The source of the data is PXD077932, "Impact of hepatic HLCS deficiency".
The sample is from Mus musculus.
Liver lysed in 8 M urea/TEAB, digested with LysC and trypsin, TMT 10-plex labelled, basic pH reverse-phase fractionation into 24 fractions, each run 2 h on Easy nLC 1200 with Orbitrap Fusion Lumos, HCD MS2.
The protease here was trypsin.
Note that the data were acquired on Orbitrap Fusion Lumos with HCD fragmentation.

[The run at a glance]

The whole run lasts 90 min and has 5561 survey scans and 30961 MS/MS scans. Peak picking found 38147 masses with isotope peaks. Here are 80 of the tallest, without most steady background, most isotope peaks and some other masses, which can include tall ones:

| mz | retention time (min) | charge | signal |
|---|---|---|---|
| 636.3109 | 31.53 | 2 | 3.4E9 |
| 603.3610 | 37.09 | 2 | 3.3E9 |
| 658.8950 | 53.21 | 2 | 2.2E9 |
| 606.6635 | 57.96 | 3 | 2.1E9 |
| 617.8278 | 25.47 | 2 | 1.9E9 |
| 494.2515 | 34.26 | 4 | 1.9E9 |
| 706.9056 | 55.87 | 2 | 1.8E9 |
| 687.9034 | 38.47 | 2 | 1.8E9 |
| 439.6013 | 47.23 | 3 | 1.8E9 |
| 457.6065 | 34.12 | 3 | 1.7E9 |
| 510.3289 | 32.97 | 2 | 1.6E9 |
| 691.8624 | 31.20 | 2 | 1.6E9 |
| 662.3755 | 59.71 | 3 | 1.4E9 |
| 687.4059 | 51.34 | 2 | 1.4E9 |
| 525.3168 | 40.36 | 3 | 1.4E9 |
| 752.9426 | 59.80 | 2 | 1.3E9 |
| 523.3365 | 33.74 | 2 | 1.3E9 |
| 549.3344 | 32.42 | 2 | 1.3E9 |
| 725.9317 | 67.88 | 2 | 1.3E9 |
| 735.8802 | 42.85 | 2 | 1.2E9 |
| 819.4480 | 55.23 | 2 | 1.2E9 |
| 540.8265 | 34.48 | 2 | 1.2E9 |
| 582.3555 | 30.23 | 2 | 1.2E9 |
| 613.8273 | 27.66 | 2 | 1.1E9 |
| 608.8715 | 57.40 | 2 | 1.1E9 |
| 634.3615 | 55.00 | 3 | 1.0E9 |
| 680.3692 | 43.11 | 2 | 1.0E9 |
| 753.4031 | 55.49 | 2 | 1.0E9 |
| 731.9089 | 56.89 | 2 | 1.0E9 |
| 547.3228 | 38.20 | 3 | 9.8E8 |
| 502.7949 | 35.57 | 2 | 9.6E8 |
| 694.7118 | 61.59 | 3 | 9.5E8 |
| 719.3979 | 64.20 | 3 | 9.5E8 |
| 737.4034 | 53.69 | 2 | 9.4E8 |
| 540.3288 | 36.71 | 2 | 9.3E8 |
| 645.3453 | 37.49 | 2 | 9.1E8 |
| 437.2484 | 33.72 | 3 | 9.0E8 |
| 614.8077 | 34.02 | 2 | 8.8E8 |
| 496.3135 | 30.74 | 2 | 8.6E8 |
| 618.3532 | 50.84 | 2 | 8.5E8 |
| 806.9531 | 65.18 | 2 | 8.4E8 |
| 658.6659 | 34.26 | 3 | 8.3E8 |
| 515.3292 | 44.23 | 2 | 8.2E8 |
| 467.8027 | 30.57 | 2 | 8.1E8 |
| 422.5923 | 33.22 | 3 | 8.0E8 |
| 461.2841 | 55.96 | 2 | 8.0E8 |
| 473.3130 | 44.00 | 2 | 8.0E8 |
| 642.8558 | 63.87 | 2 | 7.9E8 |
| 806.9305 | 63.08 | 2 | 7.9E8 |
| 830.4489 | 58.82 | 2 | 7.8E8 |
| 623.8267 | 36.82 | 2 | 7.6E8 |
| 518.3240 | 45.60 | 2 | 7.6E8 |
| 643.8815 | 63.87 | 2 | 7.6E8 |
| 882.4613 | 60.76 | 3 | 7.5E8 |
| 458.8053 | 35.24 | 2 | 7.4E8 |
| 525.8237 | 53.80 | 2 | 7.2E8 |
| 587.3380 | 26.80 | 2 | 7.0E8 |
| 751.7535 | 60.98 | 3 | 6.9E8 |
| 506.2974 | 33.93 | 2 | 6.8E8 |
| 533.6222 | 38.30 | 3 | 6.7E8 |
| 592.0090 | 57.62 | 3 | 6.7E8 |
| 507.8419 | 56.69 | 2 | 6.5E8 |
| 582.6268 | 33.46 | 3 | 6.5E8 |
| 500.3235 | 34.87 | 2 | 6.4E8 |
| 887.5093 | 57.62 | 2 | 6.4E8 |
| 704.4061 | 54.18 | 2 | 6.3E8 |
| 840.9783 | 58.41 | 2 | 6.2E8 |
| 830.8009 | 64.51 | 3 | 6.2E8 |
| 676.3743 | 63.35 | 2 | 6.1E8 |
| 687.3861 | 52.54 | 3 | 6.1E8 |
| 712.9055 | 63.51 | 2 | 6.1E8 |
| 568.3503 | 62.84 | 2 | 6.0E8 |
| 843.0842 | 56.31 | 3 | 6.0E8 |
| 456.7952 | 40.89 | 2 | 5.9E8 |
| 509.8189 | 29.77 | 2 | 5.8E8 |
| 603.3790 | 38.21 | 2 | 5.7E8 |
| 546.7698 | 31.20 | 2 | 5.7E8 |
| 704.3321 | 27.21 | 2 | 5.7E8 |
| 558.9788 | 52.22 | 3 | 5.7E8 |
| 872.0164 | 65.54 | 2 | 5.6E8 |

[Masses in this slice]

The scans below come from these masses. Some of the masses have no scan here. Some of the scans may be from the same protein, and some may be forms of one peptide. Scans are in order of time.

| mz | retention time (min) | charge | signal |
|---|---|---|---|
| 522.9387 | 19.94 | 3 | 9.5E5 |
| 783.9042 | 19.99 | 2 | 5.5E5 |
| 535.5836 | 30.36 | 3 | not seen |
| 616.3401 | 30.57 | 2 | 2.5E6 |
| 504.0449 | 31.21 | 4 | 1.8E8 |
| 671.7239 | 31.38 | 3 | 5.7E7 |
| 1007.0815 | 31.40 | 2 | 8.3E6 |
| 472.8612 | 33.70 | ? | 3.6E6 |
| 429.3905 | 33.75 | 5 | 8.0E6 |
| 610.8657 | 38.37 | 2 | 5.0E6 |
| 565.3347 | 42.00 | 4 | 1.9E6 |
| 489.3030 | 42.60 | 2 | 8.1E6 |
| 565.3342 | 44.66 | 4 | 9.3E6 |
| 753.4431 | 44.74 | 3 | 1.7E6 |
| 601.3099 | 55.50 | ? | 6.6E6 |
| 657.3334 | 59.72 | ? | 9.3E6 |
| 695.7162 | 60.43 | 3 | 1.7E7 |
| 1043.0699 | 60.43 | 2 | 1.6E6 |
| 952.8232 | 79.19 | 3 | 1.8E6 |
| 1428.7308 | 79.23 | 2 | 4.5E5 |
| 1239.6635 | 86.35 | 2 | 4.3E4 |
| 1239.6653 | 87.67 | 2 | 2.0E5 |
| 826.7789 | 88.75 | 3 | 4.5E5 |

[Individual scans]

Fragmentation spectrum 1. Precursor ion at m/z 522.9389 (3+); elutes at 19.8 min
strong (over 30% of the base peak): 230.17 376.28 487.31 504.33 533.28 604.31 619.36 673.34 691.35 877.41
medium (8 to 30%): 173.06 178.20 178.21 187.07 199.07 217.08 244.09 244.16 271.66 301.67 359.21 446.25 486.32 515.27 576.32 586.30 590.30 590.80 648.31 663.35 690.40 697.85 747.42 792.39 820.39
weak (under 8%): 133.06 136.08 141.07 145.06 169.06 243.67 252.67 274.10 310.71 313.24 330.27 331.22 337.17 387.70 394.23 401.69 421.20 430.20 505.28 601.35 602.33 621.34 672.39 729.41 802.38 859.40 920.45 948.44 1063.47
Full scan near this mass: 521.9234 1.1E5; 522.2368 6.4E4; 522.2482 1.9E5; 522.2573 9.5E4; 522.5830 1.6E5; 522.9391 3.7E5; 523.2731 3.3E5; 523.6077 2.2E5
Ion assignments: 169.06 -> int(EG-H2O) | 187.07 -> int(EG) | 199.07 -> int(SE-H2O) | 217.08 -> int(SE) | 230.17 -> cleaved tag | 244.09 -> int(DQ) | 244.16 -> y2-NH3²⁺ | 252.67 -> y2²⁺ | 274.10 -> int(SEG) | 301.67 -> y3-NH3²⁺ | 331.22 -> a1 | 359.21 -> b1 | 376.28 -> y1 | 446.25 -> b2 | 486.32 -> y2-H2O | 487.31 -> y2-NH3 | 504.33 -> y2 | 505.28 -> a3 | 515.27 -> b3-H2O | 533.28 -> b3 | 576.32 -> a4 | 586.30 -> b4-H2O | 601.35 -> y3-H2O | 602.33 -> y3-NH3 | 604.31 -> b4 | 619.36 -> y3 | 663.35 -> a5 | 672.39 -> y4-H2O | 673.34 -> b5-H2O | 690.40 -> y4 | 691.35 -> b5 | 729.41 -> y5-H2O | 747.42 -> y5 | 792.39 -> a6 | 802.38 -> b6-H2O | 820.39 -> b6 | 859.40 -> b7-H2O | 877.41 -> b7 | 920.45 -> a8 | 948.44 -> b8 | 1063.47 -> b9
Possible identities:
* [+229.1629]-ESSASEGADQK[+229.1629] - almost certain
Source protein: Scaffold attachment factor B1 (Safb, D3YXK2) (or a close relative)

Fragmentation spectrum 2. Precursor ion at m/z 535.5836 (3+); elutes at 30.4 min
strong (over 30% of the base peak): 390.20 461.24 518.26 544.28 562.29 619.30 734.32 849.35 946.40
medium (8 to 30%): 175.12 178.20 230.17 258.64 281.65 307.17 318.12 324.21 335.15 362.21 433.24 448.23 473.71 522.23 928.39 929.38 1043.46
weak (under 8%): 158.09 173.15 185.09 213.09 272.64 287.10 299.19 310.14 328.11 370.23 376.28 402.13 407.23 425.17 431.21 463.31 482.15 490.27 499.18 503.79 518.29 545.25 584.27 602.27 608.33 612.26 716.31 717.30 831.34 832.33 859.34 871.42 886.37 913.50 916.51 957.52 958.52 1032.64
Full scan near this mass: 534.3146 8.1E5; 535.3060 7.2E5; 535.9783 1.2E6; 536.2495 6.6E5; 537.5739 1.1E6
Ion assignments: 158.09 -> y1-NH3 | 175.12 -> y1 | 185.09 -> int(PD-CO) | 213.09 -> int(PD) | 230.17 -> cleaved tag | 287.10 -> int(DGN) | 310.14 -> int(PPD) | 318.12 -> y2-NH3 | 328.11 -> int(PDD) | 335.15 -> y2 | 362.21 -> a1 | 390.20 -> b1 | 402.13 -> int(DDGN) | 425.17 -> int(PPDD) | 431.21 -> y3-NH3 | 433.24 -> a2 | 448.23 -> y3 | 461.24 -> b2 | 473.71 -> y8²⁺ | 499.18 -> int(PDDGN) | 522.23 -> y9²⁺ | 544.28 -> b3-H2O | 545.25 -> y4-NH3 | 562.29 -> b3 | 602.27 -> y5-NH3 | 612.26 -> int(PDDGNL) | 619.30 -> y5 | 716.31 -> y6-H2O | 717.30 -> y6-NH3 | 734.32 -> y6 | 831.34 -> y7-H2O | 832.33 -> y7-NH3 | 849.35 -> y7 | 871.42 -> b6 | 928.39 -> y8-H2O | 929.38 -> y8-NH3 | 946.40 -> y8 | 1043.46 -> b8
Possible identities:
* [+229.1629]-C[+57.0215]ATPPDDGNLC[+57.0215]R - almost certain
Source protein: Sorbitol dehydrogenase (Sord, Q64442)

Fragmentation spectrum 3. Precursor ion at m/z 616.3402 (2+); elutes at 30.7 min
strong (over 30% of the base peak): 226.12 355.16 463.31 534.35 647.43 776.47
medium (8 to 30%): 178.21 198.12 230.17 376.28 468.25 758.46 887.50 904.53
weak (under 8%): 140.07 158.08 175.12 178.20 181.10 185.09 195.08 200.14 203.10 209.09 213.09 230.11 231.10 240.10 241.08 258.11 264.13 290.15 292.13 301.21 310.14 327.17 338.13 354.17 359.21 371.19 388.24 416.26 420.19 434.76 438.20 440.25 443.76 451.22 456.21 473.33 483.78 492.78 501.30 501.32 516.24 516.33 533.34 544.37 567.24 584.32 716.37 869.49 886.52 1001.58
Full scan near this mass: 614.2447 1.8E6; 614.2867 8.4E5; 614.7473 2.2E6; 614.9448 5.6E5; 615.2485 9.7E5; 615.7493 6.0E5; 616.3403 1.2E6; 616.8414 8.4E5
Ion assignments: 198.12 -> int(PQ-CO) | 203.10 -> a2 | 213.09 -> b2-H2O | 226.12 -> int(PQ) | 230.11 -> int(QE-CO) | 230.17 -> cleaved tag | 231.10 -> b2 | 240.10 -> int(QE-H2O) | 258.11 -> int(QE) | 310.14 -> b3-H2O | 327.17 -> int(TPQ) | 355.16 -> int(PQE) | 371.19 -> int(QEI) | 376.28 -> y1 | 438.20 -> b4-H2O | 443.76 -> y6-H2O²⁺ | 456.21 -> b4 | 463.31 -> y2 | 468.25 -> int(PQEI) | 492.78 -> y7-NH3²⁺ | 501.30 -> y7²⁺ | 516.33 -> y3-H2O | 534.35 -> y3 | 567.24 -> b5-H2O | 647.43 -> y4 | 758.46 -> y5-H2O | 776.47 -> y5 | 886.52 -> y6-H2O | 887.50 -> y6-NH3 | 904.53 -> y6 | 1001.58 -> y7
Possible identities:
* ETPQEIASK[+229.1629] - almost certain
Source protein: Sorbitol dehydrogenase (Sord, Q64442)

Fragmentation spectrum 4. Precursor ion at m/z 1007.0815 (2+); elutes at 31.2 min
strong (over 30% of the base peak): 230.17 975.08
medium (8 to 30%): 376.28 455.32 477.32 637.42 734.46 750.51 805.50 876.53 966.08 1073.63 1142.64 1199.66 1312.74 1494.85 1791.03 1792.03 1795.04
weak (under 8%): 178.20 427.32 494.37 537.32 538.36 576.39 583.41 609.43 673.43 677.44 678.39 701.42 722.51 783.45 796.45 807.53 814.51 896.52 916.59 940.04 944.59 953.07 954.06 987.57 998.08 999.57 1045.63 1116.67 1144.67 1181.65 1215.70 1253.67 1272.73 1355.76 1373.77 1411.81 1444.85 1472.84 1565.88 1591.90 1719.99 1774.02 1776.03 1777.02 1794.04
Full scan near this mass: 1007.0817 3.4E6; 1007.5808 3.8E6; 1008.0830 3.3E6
Ion assignments: 230.17 -> cleaved tag | 376.28 -> y1 | 427.32 -> a2 | 455.32 -> b2 | 477.32 -> y2 | 538.36 -> b3-CH4SO | 576.39 -> y3 | 637.42 -> b4-CH4SO | 673.43 -> a4 | 677.44 -> y4 | 701.42 -> b4 | 734.46 -> y5 | 750.51 -> b5-CH4SO | 805.50 -> y6 | 807.53 -> b6-CH4SO | 814.51 -> b5 | 876.53 -> y7 | 944.59 -> b7-CH4SO | 975.08 -> precursor-CH4SO²⁺ | 987.57 -> y8-H2O | 998.08 -> precursor-H2O²⁺ | 1073.63 -> b8-CH4SO | 1142.64 -> y9 | 1144.67 -> b9-CH4SO | 1181.65 -> y10-H2O | 1199.66 -> y10 | 1215.70 -> b10-CH4SO | 1272.73 -> b11-CH4SO | 1312.74 -> y11 | 1373.77 -> b12-CH4SO | 1411.81 -> y12 | 1472.84 -> b13-CH4SO | 1494.85 -> y13-CH4SO | 1591.90 -> y14-CH4SO
Possible identities:
* K[+229.1629]PM[+15.9949]VLGHEAAGTVTK[+229.1629] - more likely than not
* [+229.1629]-KPM[+15.9949]VLGHEAAGTVTK[+229.1629] - less likely
Source protein: Sorbitol dehydrogenase (Sord, Q64442)

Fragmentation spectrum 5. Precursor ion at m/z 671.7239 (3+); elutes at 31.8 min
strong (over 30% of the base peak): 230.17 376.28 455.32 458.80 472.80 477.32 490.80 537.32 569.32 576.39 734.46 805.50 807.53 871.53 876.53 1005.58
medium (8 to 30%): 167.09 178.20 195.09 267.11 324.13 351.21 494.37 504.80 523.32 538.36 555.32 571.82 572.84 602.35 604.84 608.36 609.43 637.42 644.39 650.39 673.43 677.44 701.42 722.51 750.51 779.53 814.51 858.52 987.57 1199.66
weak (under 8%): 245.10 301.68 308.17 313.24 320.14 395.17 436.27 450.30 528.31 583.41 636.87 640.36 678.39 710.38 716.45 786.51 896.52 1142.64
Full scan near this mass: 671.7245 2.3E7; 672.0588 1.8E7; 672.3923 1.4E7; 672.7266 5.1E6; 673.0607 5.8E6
Ion assignments: 167.09 -> int(GH-CO) | 195.09 -> int(GH) | 230.17 -> cleaved tag | 245.10 -> int(PM[+15.9949]) | 267.11 -> int(HE) | 301.68 -> b3²⁺ | 308.17 -> int(LGH) | 324.13 -> int(GHE) | 351.21 -> b4²⁺ | 376.28 -> y1 | 395.17 -> int(GHEA) | 436.27 -> b6²⁺ | 455.32 -> b2 | 477.32 -> y2 | 504.80 -> b7²⁺ | 538.36 -> b3-CH4SO | 569.32 -> b8²⁺ | 571.82 -> y9²⁺ | 576.39 -> y3 | 602.35 -> b3 | 604.84 -> b9²⁺ | 637.42 -> b4-CH4SO | 640.36 -> b10²⁺ | 650.39 -> precursor-CH4SO³⁺ | 673.43 -> a4 | 677.44 -> y4 | 701.42 -> b4 | 710.38 -> b12-H2O²⁺ | 716.45 -> y5-H2O | 734.46 -> y5 | 750.51 -> b5-CH4SO | 786.51 -> a5 | 805.50 -> y6 | 807.53 -> b6-CH4SO | 814.51 -> b5 | 858.52 -> y7-H2O | 871.53 -> b6 | 876.53 -> y7 | 987.57 -> y8-H2O | 1005.58 -> y8 | 1142.64 -> y9 | 1199.66 -> y10
Possible identities:
* K[+229.1629]PM[+15.9949]VLGHEAAGTVTK[+229.1629] - more likely than not
* [+229.1629]-KPM[+15.9949]VLGHEAAGTVTK[+229.1629] - less likely
Source protein: Sorbitol dehydrogenase (Sord, Q64442)

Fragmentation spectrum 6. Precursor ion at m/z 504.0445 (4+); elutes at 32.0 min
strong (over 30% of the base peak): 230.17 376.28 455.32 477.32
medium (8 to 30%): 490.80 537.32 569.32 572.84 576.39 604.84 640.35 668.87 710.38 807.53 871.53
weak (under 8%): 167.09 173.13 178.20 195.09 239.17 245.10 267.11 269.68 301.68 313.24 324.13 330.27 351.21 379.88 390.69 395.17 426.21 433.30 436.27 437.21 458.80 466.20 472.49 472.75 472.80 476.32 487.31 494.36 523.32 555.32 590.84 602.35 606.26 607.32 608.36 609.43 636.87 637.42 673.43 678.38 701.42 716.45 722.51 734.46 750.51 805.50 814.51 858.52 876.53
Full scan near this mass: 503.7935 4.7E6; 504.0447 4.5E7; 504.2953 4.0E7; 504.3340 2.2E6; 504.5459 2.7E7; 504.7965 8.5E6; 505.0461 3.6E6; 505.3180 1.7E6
Ion assignments: 167.09 -> int(GH-CO) | 195.09 -> int(GH) | 230.17 -> cleaved tag | 239.17 -> y2²⁺ | 245.10 -> int(PM[+15.9949]) | 267.11 -> int(HE) | 301.68 -> b3²⁺ | 324.13 -> int(GHE) | 330.27 -> a1 | 351.21 -> b4²⁺ | 376.28 -> y1 | 379.88 -> b8³⁺ | 395.17 -> int(GHEA) | 436.27 -> b6²⁺ | 437.21 -> int(LGHE) | 455.32 -> b2 | 477.32 -> y2 | 569.32 -> b8²⁺ | 576.39 -> y3 | 602.35 -> b3 | 604.84 -> b9²⁺ | 637.42 -> b4-CH4SO | 640.35 -> b10²⁺ | 668.87 -> b11²⁺ | 673.43 -> a4 | 701.42 -> b4 | 710.38 -> b12-H2O²⁺ | 716.45 -> y5-H2O | 734.46 -> y5 | 750.51 -> b5-CH4SO | 805.50 -> y6 | 807.53 -> b6-CH4SO | 814.51 -> b5 | 858.52 -> y7-H2O | 871.53 -> b6 | 876.53 -> y7
Possible identities:
* K[+229.1629]PM[+15.9949]VLGHEAAGTVTK[+229.1629] - highly likely
Source protein: Sorbitol dehydrogenase (Sord, Q64442)

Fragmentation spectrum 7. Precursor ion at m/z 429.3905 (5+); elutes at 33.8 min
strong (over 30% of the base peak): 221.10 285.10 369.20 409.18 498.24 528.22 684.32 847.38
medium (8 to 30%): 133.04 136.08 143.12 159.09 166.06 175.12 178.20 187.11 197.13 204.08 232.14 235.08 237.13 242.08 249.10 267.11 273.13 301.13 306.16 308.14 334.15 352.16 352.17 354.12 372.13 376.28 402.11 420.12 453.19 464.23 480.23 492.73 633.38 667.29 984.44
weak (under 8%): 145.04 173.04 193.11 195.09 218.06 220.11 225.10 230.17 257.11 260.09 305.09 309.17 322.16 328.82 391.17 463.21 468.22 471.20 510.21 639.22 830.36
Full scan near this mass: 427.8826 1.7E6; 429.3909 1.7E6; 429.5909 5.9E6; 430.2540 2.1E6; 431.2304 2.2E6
Ion assignments: 133.04 -> imm(C(cam)) | 136.08 -> imm(Y) | 159.09 -> imm(W) | 175.12 -> y1 | 187.11 -> int(SV) | 195.09 -> int(HG) | 218.06 -> int(C[+57.0215]G) | 221.10 -> b2-CH4SO | 225.10 -> int(HS) | 232.14 -> y2 | 237.13 -> int(VH) | 242.08 -> int(GSD-H2O) | 249.10 -> int(EH-H2O) | 257.11 -> a2 | 260.09 -> int(GSD) | 267.11 -> int(EH) | 273.13 -> int(HY-CO) | 285.10 -> b2 | 301.13 -> int(HY) | 305.09 -> int(C[+57.0215]GS) | 308.14 -> b3-CH4SO | 328.82 -> y7³⁺ | 334.15 -> y5-NH3²⁺ | 352.16 -> int(DVH) | 352.17 -> y3-NH3 | 354.12 -> b3-H2O | 369.20 -> y3 | 372.13 -> b3 | 420.12 -> int(C[+57.0215]GSD) | 453.19 -> b4-H2O | 464.23 -> b5-CH4SO | 471.20 -> b4 | 480.23 -> y4-H2O | 492.73 -> y7²⁺ | 498.24 -> y4 | 510.21 -> b5-H2O | 528.22 -> b5 | 667.29 -> y5-NH3 | 684.32 -> y5 | 830.36 -> y6-NH3 | 847.38 -> y6 | 984.44 -> y7
Possible identities:
* M[+15.9949]HSVGIC[+57.0215]GSDVHYWEHGR - almost certain
Source protein: Sorbitol dehydrogenase (Sord, Q64442)

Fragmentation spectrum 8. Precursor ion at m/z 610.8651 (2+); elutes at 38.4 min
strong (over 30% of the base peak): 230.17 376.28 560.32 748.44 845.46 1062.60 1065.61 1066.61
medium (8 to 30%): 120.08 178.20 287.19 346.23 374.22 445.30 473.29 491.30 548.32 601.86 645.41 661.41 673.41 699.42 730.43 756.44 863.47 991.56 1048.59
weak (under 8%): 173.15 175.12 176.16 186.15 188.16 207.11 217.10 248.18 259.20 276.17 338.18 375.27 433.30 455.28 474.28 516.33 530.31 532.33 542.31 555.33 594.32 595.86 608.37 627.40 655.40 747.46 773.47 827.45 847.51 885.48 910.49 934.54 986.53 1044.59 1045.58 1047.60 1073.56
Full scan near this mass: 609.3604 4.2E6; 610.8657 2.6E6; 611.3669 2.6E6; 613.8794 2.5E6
Ion assignments: 230.17 -> cleaved tag | 259.20 -> a1 | 287.19 -> b1 | 346.23 -> a2 | 374.22 -> b2 | 376.28 -> y1 | 445.30 -> a3 | 455.28 -> b3-H2O | 473.29 -> b3 | 474.28 -> y2-NH3 | 491.30 -> y2 | 530.31 -> y3-H2O | 532.33 -> a4 | 542.31 -> b4-H2O | 548.32 -> y3 | 560.32 -> b4 | 601.86 -> precursor-H2O²⁺ | 645.41 -> a5 | 655.40 -> b5-H2O | 661.41 -> y4 | 673.41 -> b5 | 730.43 -> b6 | 748.44 -> y5 | 827.45 -> b7-H2O | 845.46 -> b7 | 847.51 -> y6 | 934.54 -> y7
Possible identities:
* [+229.1629]-GSVSLGN[+0.9840]K[+229.1629] - almost certain
Source protein: Sorbitol dehydrogenase (Sord, Q64442)

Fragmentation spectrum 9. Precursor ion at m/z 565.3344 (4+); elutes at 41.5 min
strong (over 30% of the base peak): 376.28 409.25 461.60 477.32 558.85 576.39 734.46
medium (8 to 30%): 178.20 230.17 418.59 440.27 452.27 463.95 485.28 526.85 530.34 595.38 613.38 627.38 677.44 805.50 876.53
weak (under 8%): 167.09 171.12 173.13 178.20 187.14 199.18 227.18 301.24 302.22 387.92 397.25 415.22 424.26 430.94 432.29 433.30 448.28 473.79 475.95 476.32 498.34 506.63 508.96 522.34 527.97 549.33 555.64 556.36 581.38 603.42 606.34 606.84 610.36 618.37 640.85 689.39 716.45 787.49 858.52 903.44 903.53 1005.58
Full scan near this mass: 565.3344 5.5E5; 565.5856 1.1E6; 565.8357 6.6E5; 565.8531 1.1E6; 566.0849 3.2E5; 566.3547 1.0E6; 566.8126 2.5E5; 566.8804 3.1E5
Compared with scan 6, the neutral mass is about 245.16 Da heavier. Recurring here: scan 6's y1, y2, y3, y5, y6 and y7. Shifted by that mass, divided by the ion's charge: that scan's b3²⁺ to 424.26, b4²⁺ to 473.79, b6²⁺ to 558.85, b8³⁺ to 461.60.
Ion assignments: 230.17 -> cleaved tag | 376.28 -> y1 | 418.59 -> b7³⁺ | 424.26 -> b3²⁺ | 461.60 -> b8³⁺ | 473.79 -> b4²⁺ | 477.32 -> y2 | 485.28 -> b9³⁺ | 508.96 -> b10³⁺ | 527.97 -> b11³⁺ | 530.34 -> b5²⁺ | 558.85 -> b6²⁺ | 576.39 -> y3 | 618.37 -> b7-H2O²⁺ | 627.38 -> b7²⁺ | 677.44 -> y4 | 716.45 -> y5-H2O | 734.46 -> y5 | 787.49 -> y6-H2O | 805.50 -> y6 | 858.52 -> y7-H2O | 876.53 -> y7 | 1005.58 -> y8
Possible identities:
* [+229.1629]-K[+229.1629]P[+15.9949]M[+15.9949]VLGHEAAGTVTK[+229.1629] - highly likely
Source protein: Sorbitol dehydrogenase (Sord, Q64442)

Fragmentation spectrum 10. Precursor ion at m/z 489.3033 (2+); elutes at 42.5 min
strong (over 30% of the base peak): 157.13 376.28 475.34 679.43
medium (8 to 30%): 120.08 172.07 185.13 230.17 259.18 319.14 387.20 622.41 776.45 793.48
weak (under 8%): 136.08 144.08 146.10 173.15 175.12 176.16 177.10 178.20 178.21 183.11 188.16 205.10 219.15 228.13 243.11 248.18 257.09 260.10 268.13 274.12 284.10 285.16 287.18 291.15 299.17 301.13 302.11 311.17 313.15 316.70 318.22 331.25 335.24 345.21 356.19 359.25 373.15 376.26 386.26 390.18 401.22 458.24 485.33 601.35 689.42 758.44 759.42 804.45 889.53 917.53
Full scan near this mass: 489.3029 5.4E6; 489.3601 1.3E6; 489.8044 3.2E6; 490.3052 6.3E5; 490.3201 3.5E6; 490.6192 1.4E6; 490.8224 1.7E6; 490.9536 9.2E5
Ion assignments: 120.08 -> imm(F) | 144.08 -> int(NG-CO) | 157.13 -> a2 | 172.07 -> int(NG) | 177.10 -> int(GF-CO) | 185.13 -> b2 | 205.10 -> int(GF) | 228.13 -> int(LN) | 230.17 -> cleaved tag | 285.16 -> int(LNG) | 299.17 -> b3 | 319.14 -> int(NGF) | 356.19 -> b4 | 359.25 -> y1-NH3 | 376.28 -> y1 | 475.34 -> y2 | 622.41 -> y3 | 679.43 -> y4 | 776.45 -> y5-NH3 | 793.48 -> y5 | 889.53 -> y6-NH3
Possible identities:
* ALNGFVK[+229.1629] - highly likely
Source protein: Alpha-aminoadipic semialdehyde synthase, mitochondrial (Aass, Q99K67)

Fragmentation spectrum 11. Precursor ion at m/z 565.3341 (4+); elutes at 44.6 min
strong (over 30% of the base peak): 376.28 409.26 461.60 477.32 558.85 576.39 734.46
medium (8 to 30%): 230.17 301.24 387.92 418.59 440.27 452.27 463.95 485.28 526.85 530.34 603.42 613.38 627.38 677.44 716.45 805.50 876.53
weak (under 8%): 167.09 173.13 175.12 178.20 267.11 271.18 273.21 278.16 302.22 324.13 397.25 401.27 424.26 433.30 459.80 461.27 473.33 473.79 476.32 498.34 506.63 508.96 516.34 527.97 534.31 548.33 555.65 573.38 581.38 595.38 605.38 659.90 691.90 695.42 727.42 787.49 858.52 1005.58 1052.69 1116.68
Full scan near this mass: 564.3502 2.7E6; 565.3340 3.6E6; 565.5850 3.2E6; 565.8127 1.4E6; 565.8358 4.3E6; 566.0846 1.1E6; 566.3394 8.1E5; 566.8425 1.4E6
The same precursor as scan 9, but 3 min later. A modification may sit on another residue here, which would move the fragments between the two sites. Shared peaks include scan 9's y1, y2, y3, y4, y5, y6, y7 and y8.
Ion assignments: 230.17 -> cleaved tag | 267.11 -> int(HE) | 324.13 -> int(GHE) | 376.28 -> y1 | 418.59 -> b7³⁺ | 424.26 -> b3²⁺ | 461.60 -> b8³⁺ | 473.79 -> b4²⁺ | 477.32 -> y2 | 485.28 -> b9³⁺ | 508.96 -> b10³⁺ | 527.97 -> b11³⁺ | 530.34 -> b5²⁺ | 558.85 -> b6²⁺ | 576.39 -> y3 | 627.38 -> b7²⁺ | 677.44 -> y4 | 691.90 -> b8²⁺ | 716.45 -> y5-H2O | 727.42 -> b9²⁺ | 734.46 -> y5 | 787.49 -> y6-H2O | 805.50 -> y6 | 858.52 -> y7-H2O | 876.53 -> y7 | 1005.58 -> y8 | 1116.68 -> b6
Possible identities:
* [+229.1629]-K[+229.1629]PM[+31.9898]VLGHEAAGTVTK[+229.1629] - highly likely
Source protein: Sorbitol dehydrogenase (Sord, Q64442)

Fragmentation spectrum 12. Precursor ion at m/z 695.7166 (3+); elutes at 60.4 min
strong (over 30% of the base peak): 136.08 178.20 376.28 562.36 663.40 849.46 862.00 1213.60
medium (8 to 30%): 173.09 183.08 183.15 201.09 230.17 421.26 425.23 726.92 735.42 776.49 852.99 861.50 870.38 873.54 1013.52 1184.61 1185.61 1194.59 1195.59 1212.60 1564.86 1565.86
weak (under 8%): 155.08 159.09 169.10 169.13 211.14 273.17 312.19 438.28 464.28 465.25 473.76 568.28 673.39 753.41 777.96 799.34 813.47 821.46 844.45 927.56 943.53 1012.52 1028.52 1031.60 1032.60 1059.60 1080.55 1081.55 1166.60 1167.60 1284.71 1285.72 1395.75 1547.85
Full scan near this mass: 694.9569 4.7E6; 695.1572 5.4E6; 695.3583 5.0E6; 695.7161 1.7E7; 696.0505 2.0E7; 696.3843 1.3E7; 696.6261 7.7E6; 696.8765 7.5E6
Ion assignments: 136.08 -> imm(Y) | 159.09 -> imm(W) | 169.10 -> int(PA) | 173.09 -> a2 | 183.08 -> b2-H2O | 183.15 -> int(PL-CO) | 201.09 -> b2 | 211.14 -> int(PL) | 230.17 -> cleaved tag | 273.17 -> y2-NH3²⁺ | 312.19 -> int(PLT) | 376.28 -> y1 | 438.28 -> int(PALR) | 562.36 -> y2 | 663.40 -> y3 | 776.49 -> y4 | 861.50 -> y13²⁺ | 873.54 -> y5 | 1080.55 -> b10-H2O | 1081.55 -> b10-H2O 13C | 1184.61 -> a11 | 1185.61 -> a11 13C | 1194.59 -> b11-H2O | 1212.60 -> b11 | 1284.71 -> y9 | 1285.72 -> y9 13C
Possible identities:
* EAYPALRPEANPLTWK[+229.1629] - almost certain
Source protein: Alpha-aminoadipic semialdehyde synthase, mitochondrial (Aass, Q99K67)

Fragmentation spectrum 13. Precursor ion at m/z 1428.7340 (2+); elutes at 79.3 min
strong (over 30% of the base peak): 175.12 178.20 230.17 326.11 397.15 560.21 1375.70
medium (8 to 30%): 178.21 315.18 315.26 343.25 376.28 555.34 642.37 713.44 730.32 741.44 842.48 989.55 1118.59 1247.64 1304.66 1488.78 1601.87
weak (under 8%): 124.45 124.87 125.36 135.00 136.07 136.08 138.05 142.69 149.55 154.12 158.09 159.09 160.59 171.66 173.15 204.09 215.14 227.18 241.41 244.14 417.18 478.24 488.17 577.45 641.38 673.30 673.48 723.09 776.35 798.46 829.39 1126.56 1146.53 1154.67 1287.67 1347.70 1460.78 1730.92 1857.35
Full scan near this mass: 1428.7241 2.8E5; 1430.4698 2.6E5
Ion assignments: 136.08 -> imm(Y) | 158.09 -> y1-NH3 | 175.12 -> y1 | 227.18 -> int(LI) | 230.17 -> cleaved tag | 315.26 -> a1 | 326.11 -> y2 | 343.25 -> b1 | 397.15 -> y3 | 555.34 -> b3 | 560.21 -> y4 | 642.37 -> b4 | 673.30 -> y5 | 713.44 -> a5 | 730.32 -> y6 | 741.44 -> b5 | 829.39 -> y7 | 842.48 -> b6 | 989.55 -> b7 | 1118.59 -> b8 | 1126.56 -> y10 | 1247.64 -> b9 | 1304.66 -> b10 | 1347.70 -> a11 | 1375.70 -> b11 | 1460.78 -> a12 | 1488.78 -> b12 | 1601.87 -> b13 | 1730.92 -> b14
Possible identities:
* [+229.1629]-LPDSVTFEEGALIEPLSVGIYAC[+47.9847]R - highly likely
Source protein: Sorbitol dehydrogenase (Sord, Q64442)

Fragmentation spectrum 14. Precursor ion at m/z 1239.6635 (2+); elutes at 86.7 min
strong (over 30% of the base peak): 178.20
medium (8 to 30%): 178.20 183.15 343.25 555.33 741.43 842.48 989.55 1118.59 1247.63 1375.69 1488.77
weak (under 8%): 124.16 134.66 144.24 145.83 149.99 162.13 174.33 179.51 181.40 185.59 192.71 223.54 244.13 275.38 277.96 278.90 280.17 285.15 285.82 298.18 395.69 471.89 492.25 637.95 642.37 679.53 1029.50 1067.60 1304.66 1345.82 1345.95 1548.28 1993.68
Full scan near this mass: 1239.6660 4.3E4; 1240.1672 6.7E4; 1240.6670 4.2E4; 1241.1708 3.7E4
Against scan 13, this peptide measures about 378.14 Da lighter. Shared peaks include scan 13's b5, b6, b7, b8, b9, b10, b11 and b12.
Ion assignments: 244.13 -> int(SVG) | 280.17 -> int(PLS-H2O) | 298.18 -> int(PLS) | 343.25 -> b1 | 555.33 -> b3 | 642.37 -> b4 | 741.43 -> b5 | 842.48 -> b6 | 989.55 -> b7 | 1118.59 -> b8 | 1247.63 -> b9 | 1304.66 -> b10 | 1375.69 -> b11 | 1488.77 -> b12
Possible identities:
* [+229.1629]-LPDSVTFEEGALIEPLSVGIY - almost certain
Source protein: Sorbitol dehydrogenase (Sord, Q64442)

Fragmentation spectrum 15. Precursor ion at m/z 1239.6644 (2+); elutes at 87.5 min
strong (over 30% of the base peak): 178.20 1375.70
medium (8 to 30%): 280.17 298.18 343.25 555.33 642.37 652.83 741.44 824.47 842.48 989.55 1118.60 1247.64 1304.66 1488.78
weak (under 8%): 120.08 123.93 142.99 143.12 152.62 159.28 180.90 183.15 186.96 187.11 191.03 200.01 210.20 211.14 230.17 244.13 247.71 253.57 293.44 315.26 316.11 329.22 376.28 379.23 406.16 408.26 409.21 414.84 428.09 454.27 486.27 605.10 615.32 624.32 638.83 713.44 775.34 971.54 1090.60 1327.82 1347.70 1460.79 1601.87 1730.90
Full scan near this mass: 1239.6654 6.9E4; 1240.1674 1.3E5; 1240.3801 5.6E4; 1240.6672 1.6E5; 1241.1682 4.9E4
The same precursor as scan 14. The peaks in common include that scan's b5, b6, b7, b8, b9, b10, b11 and b12.
Ion assignments: 120.08 -> imm(F) | 183.15 -> int(PL-CO) | 187.11 -> int(SV) | 211.14 -> int(PL) | 230.17 -> cleaved tag | 244.13 -> int(SVG) | 280.17 -> int(PLS-H2O) | 298.18 -> int(PLS) | 315.26 -> a1 | 316.11 -> int(EEG) | 343.25 -> b1 | 406.16 -> int(FEE) | 454.27 -> int(PLSVG) | 555.33 -> b3 | 642.37 -> b4 | 713.44 -> a5 | 741.44 -> b5 | 824.47 -> b6-H2O | 842.48 -> b6 | 971.54 -> b7-H2O | 989.55 -> b7 | 1090.60 -> a8 | 1118.60 -> b8 | 1247.64 -> b9 | 1304.66 -> b10 | 1347.70 -> a11 | 1375.70 -> b11 | 1460.79 -> a12 | 1488.78 -> b12 | 1601.87 -> b13 | 1730.90 -> b14
Possible identities:
* [+229.1629]-LPDSVTFEEGALIEPLSVGIY - almost certain
Source protein: Sorbitol dehydrogenase (Sord, Q64442)

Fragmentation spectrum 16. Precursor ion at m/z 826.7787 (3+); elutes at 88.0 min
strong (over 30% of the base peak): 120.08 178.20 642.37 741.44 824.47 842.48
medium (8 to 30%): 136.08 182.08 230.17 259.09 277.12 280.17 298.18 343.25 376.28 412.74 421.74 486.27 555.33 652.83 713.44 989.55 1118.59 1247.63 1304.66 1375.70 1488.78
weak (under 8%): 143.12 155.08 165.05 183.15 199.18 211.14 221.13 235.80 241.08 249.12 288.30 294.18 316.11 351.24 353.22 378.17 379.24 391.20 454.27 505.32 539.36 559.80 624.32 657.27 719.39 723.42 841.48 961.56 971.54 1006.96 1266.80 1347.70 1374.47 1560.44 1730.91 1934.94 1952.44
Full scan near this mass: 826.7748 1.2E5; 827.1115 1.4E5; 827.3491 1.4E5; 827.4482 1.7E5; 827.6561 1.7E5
Same neutral mass as scan 15, in a different charge state and at about the same time. Shared peaks include that scan's b6, b7, b8, b9, b10, b11, b12 and b14.
Ion assignments: 120.08 -> imm(F) | 136.08 -> imm(Y) | 182.08 -> y1 | 183.15 -> int(PL-CO) | 211.14 -> int(PL) | 221.13 -> int(TF-CO) | 230.17 -> cleaved tag | 241.08 -> int(EE-H2O) | 249.12 -> int(TF) | 259.09 -> int(EE) | 277.12 -> int(FE) | 280.17 -> int(PLS-H2O) | 298.18 -> int(PLS) | 316.11 -> int(EEG) | 343.25 -> b1 | 378.17 -> int(TFE) | 454.27 -> int(PLSVG) | 555.33 -> b3 | 642.37 -> b4 | 713.44 -> a5 | 723.42 -> b5-H2O | 741.44 -> b5 | 824.47 -> b6-H2O | 842.48 -> b6 | 961.56 -> a7 | 971.54 -> b7-H2O | 989.55 -> b7 | 1118.59 -> b8 | 1247.63 -> b9 | 1304.66 -> b10 | 1347.70 -> a11 | 1375.70 -> b11 | 1488.78 -> b12 | 1730.91 -> b14
Possible identities:
* [+229.1629]-LPDSVTFEEGALIEPLSVGIY - almost certain
Source protein: Sorbitol dehydrogenase (Sord, Q64442)

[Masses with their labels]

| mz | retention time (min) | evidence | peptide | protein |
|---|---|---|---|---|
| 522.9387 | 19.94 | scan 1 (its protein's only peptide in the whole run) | [+229.1629]-ESSASEGADQK[+229.1629] | Safb (or a close relative) (rests on one peptide) |
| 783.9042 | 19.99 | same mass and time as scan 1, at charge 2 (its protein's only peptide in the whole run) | [+229.1629]-ESSASEGADQK[+229.1629] | Safb (or a close relative) (rests on one peptide) |
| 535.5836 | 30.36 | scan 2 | [+229.1629]-C[+57.0215]ATPPDDGNLC[+57.0215]R | Sord |
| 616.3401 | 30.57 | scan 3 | ETPQEIASK[+229.1629] | Sord |
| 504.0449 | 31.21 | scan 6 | K[+229.1629]PM[+15.9949]VLGHEAAGTVTK[+229.1629] | Sord |
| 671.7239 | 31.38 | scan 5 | K[+229.1629]PM[+15.9949]VLGHEAAGTVTK[+229.1629] (site uncertain) | Sord |
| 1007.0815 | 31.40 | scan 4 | K[+229.1629]PM[+15.9949]VLGHEAAGTVTK[+229.1629] (site uncertain) | Sord |
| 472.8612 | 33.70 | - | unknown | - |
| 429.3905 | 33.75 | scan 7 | M[+15.9949]HSVGIC[+57.0215]GSDVHYWEHGR | Sord |
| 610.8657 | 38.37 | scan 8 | [+229.1629]-GSVSLGN[+0.9840]K[+229.1629] | Sord |
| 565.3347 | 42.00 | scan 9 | [+229.1629]-K[+229.1629]P[+15.9949]M[+15.9949]VLGHEAAGTVTK[+229.1629] | Sord |
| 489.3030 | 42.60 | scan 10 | ALNGFVK[+229.1629] | Aass |
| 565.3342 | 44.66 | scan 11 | [+229.1629]-K[+229.1629]PM[+31.9898]VLGHEAAGTVTK[+229.1629] | Sord |
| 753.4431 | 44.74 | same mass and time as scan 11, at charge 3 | [+229.1629]-K[+229.1629]PM[+31.9898]VLGHEAAGTVTK[+229.1629] | Sord |
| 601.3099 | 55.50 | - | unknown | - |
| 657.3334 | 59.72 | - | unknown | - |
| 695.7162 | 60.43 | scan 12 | EAYPALRPEANPLTWK[+229.1629] | Aass |
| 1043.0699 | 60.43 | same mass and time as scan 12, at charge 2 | EAYPALRPEANPLTWK[+229.1629] | Aass |
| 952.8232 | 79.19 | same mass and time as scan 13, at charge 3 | [+229.1629]-LPDSVTFEEGALIEPLSVGIYAC[+47.9847]R | Sord |
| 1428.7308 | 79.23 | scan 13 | [+229.1629]-LPDSVTFEEGALIEPLSVGIYAC[+47.9847]R | Sord |
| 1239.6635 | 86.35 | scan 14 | [+229.1629]-LPDSVTFEEGALIEPLSVGIY | Sord |
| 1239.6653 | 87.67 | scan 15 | [+229.1629]-LPDSVTFEEGALIEPLSVGIY | Sord |
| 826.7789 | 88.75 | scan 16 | [+229.1629]-LPDSVTFEEGALIEPLSVGIY | Sord |

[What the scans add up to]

- Scans 2, 3, 4, 5, 6, 7, 8, 9, 11, 13, 14, 15 and 16: 7 peptides of Sorbitol dehydrogenase (Sord, Q64442). These scans cover residues 39-56, 64-78, 120-131, 143-166, 168-175 and 227-235 of its 357 residues.
- Scans 10 and 12: 2 peptides of Alpha-aminoadipic semialdehyde synthase, mitochondrial (Aass, Q99K67). These scans cover residues 733-739 and 746-761 of its 926 residues.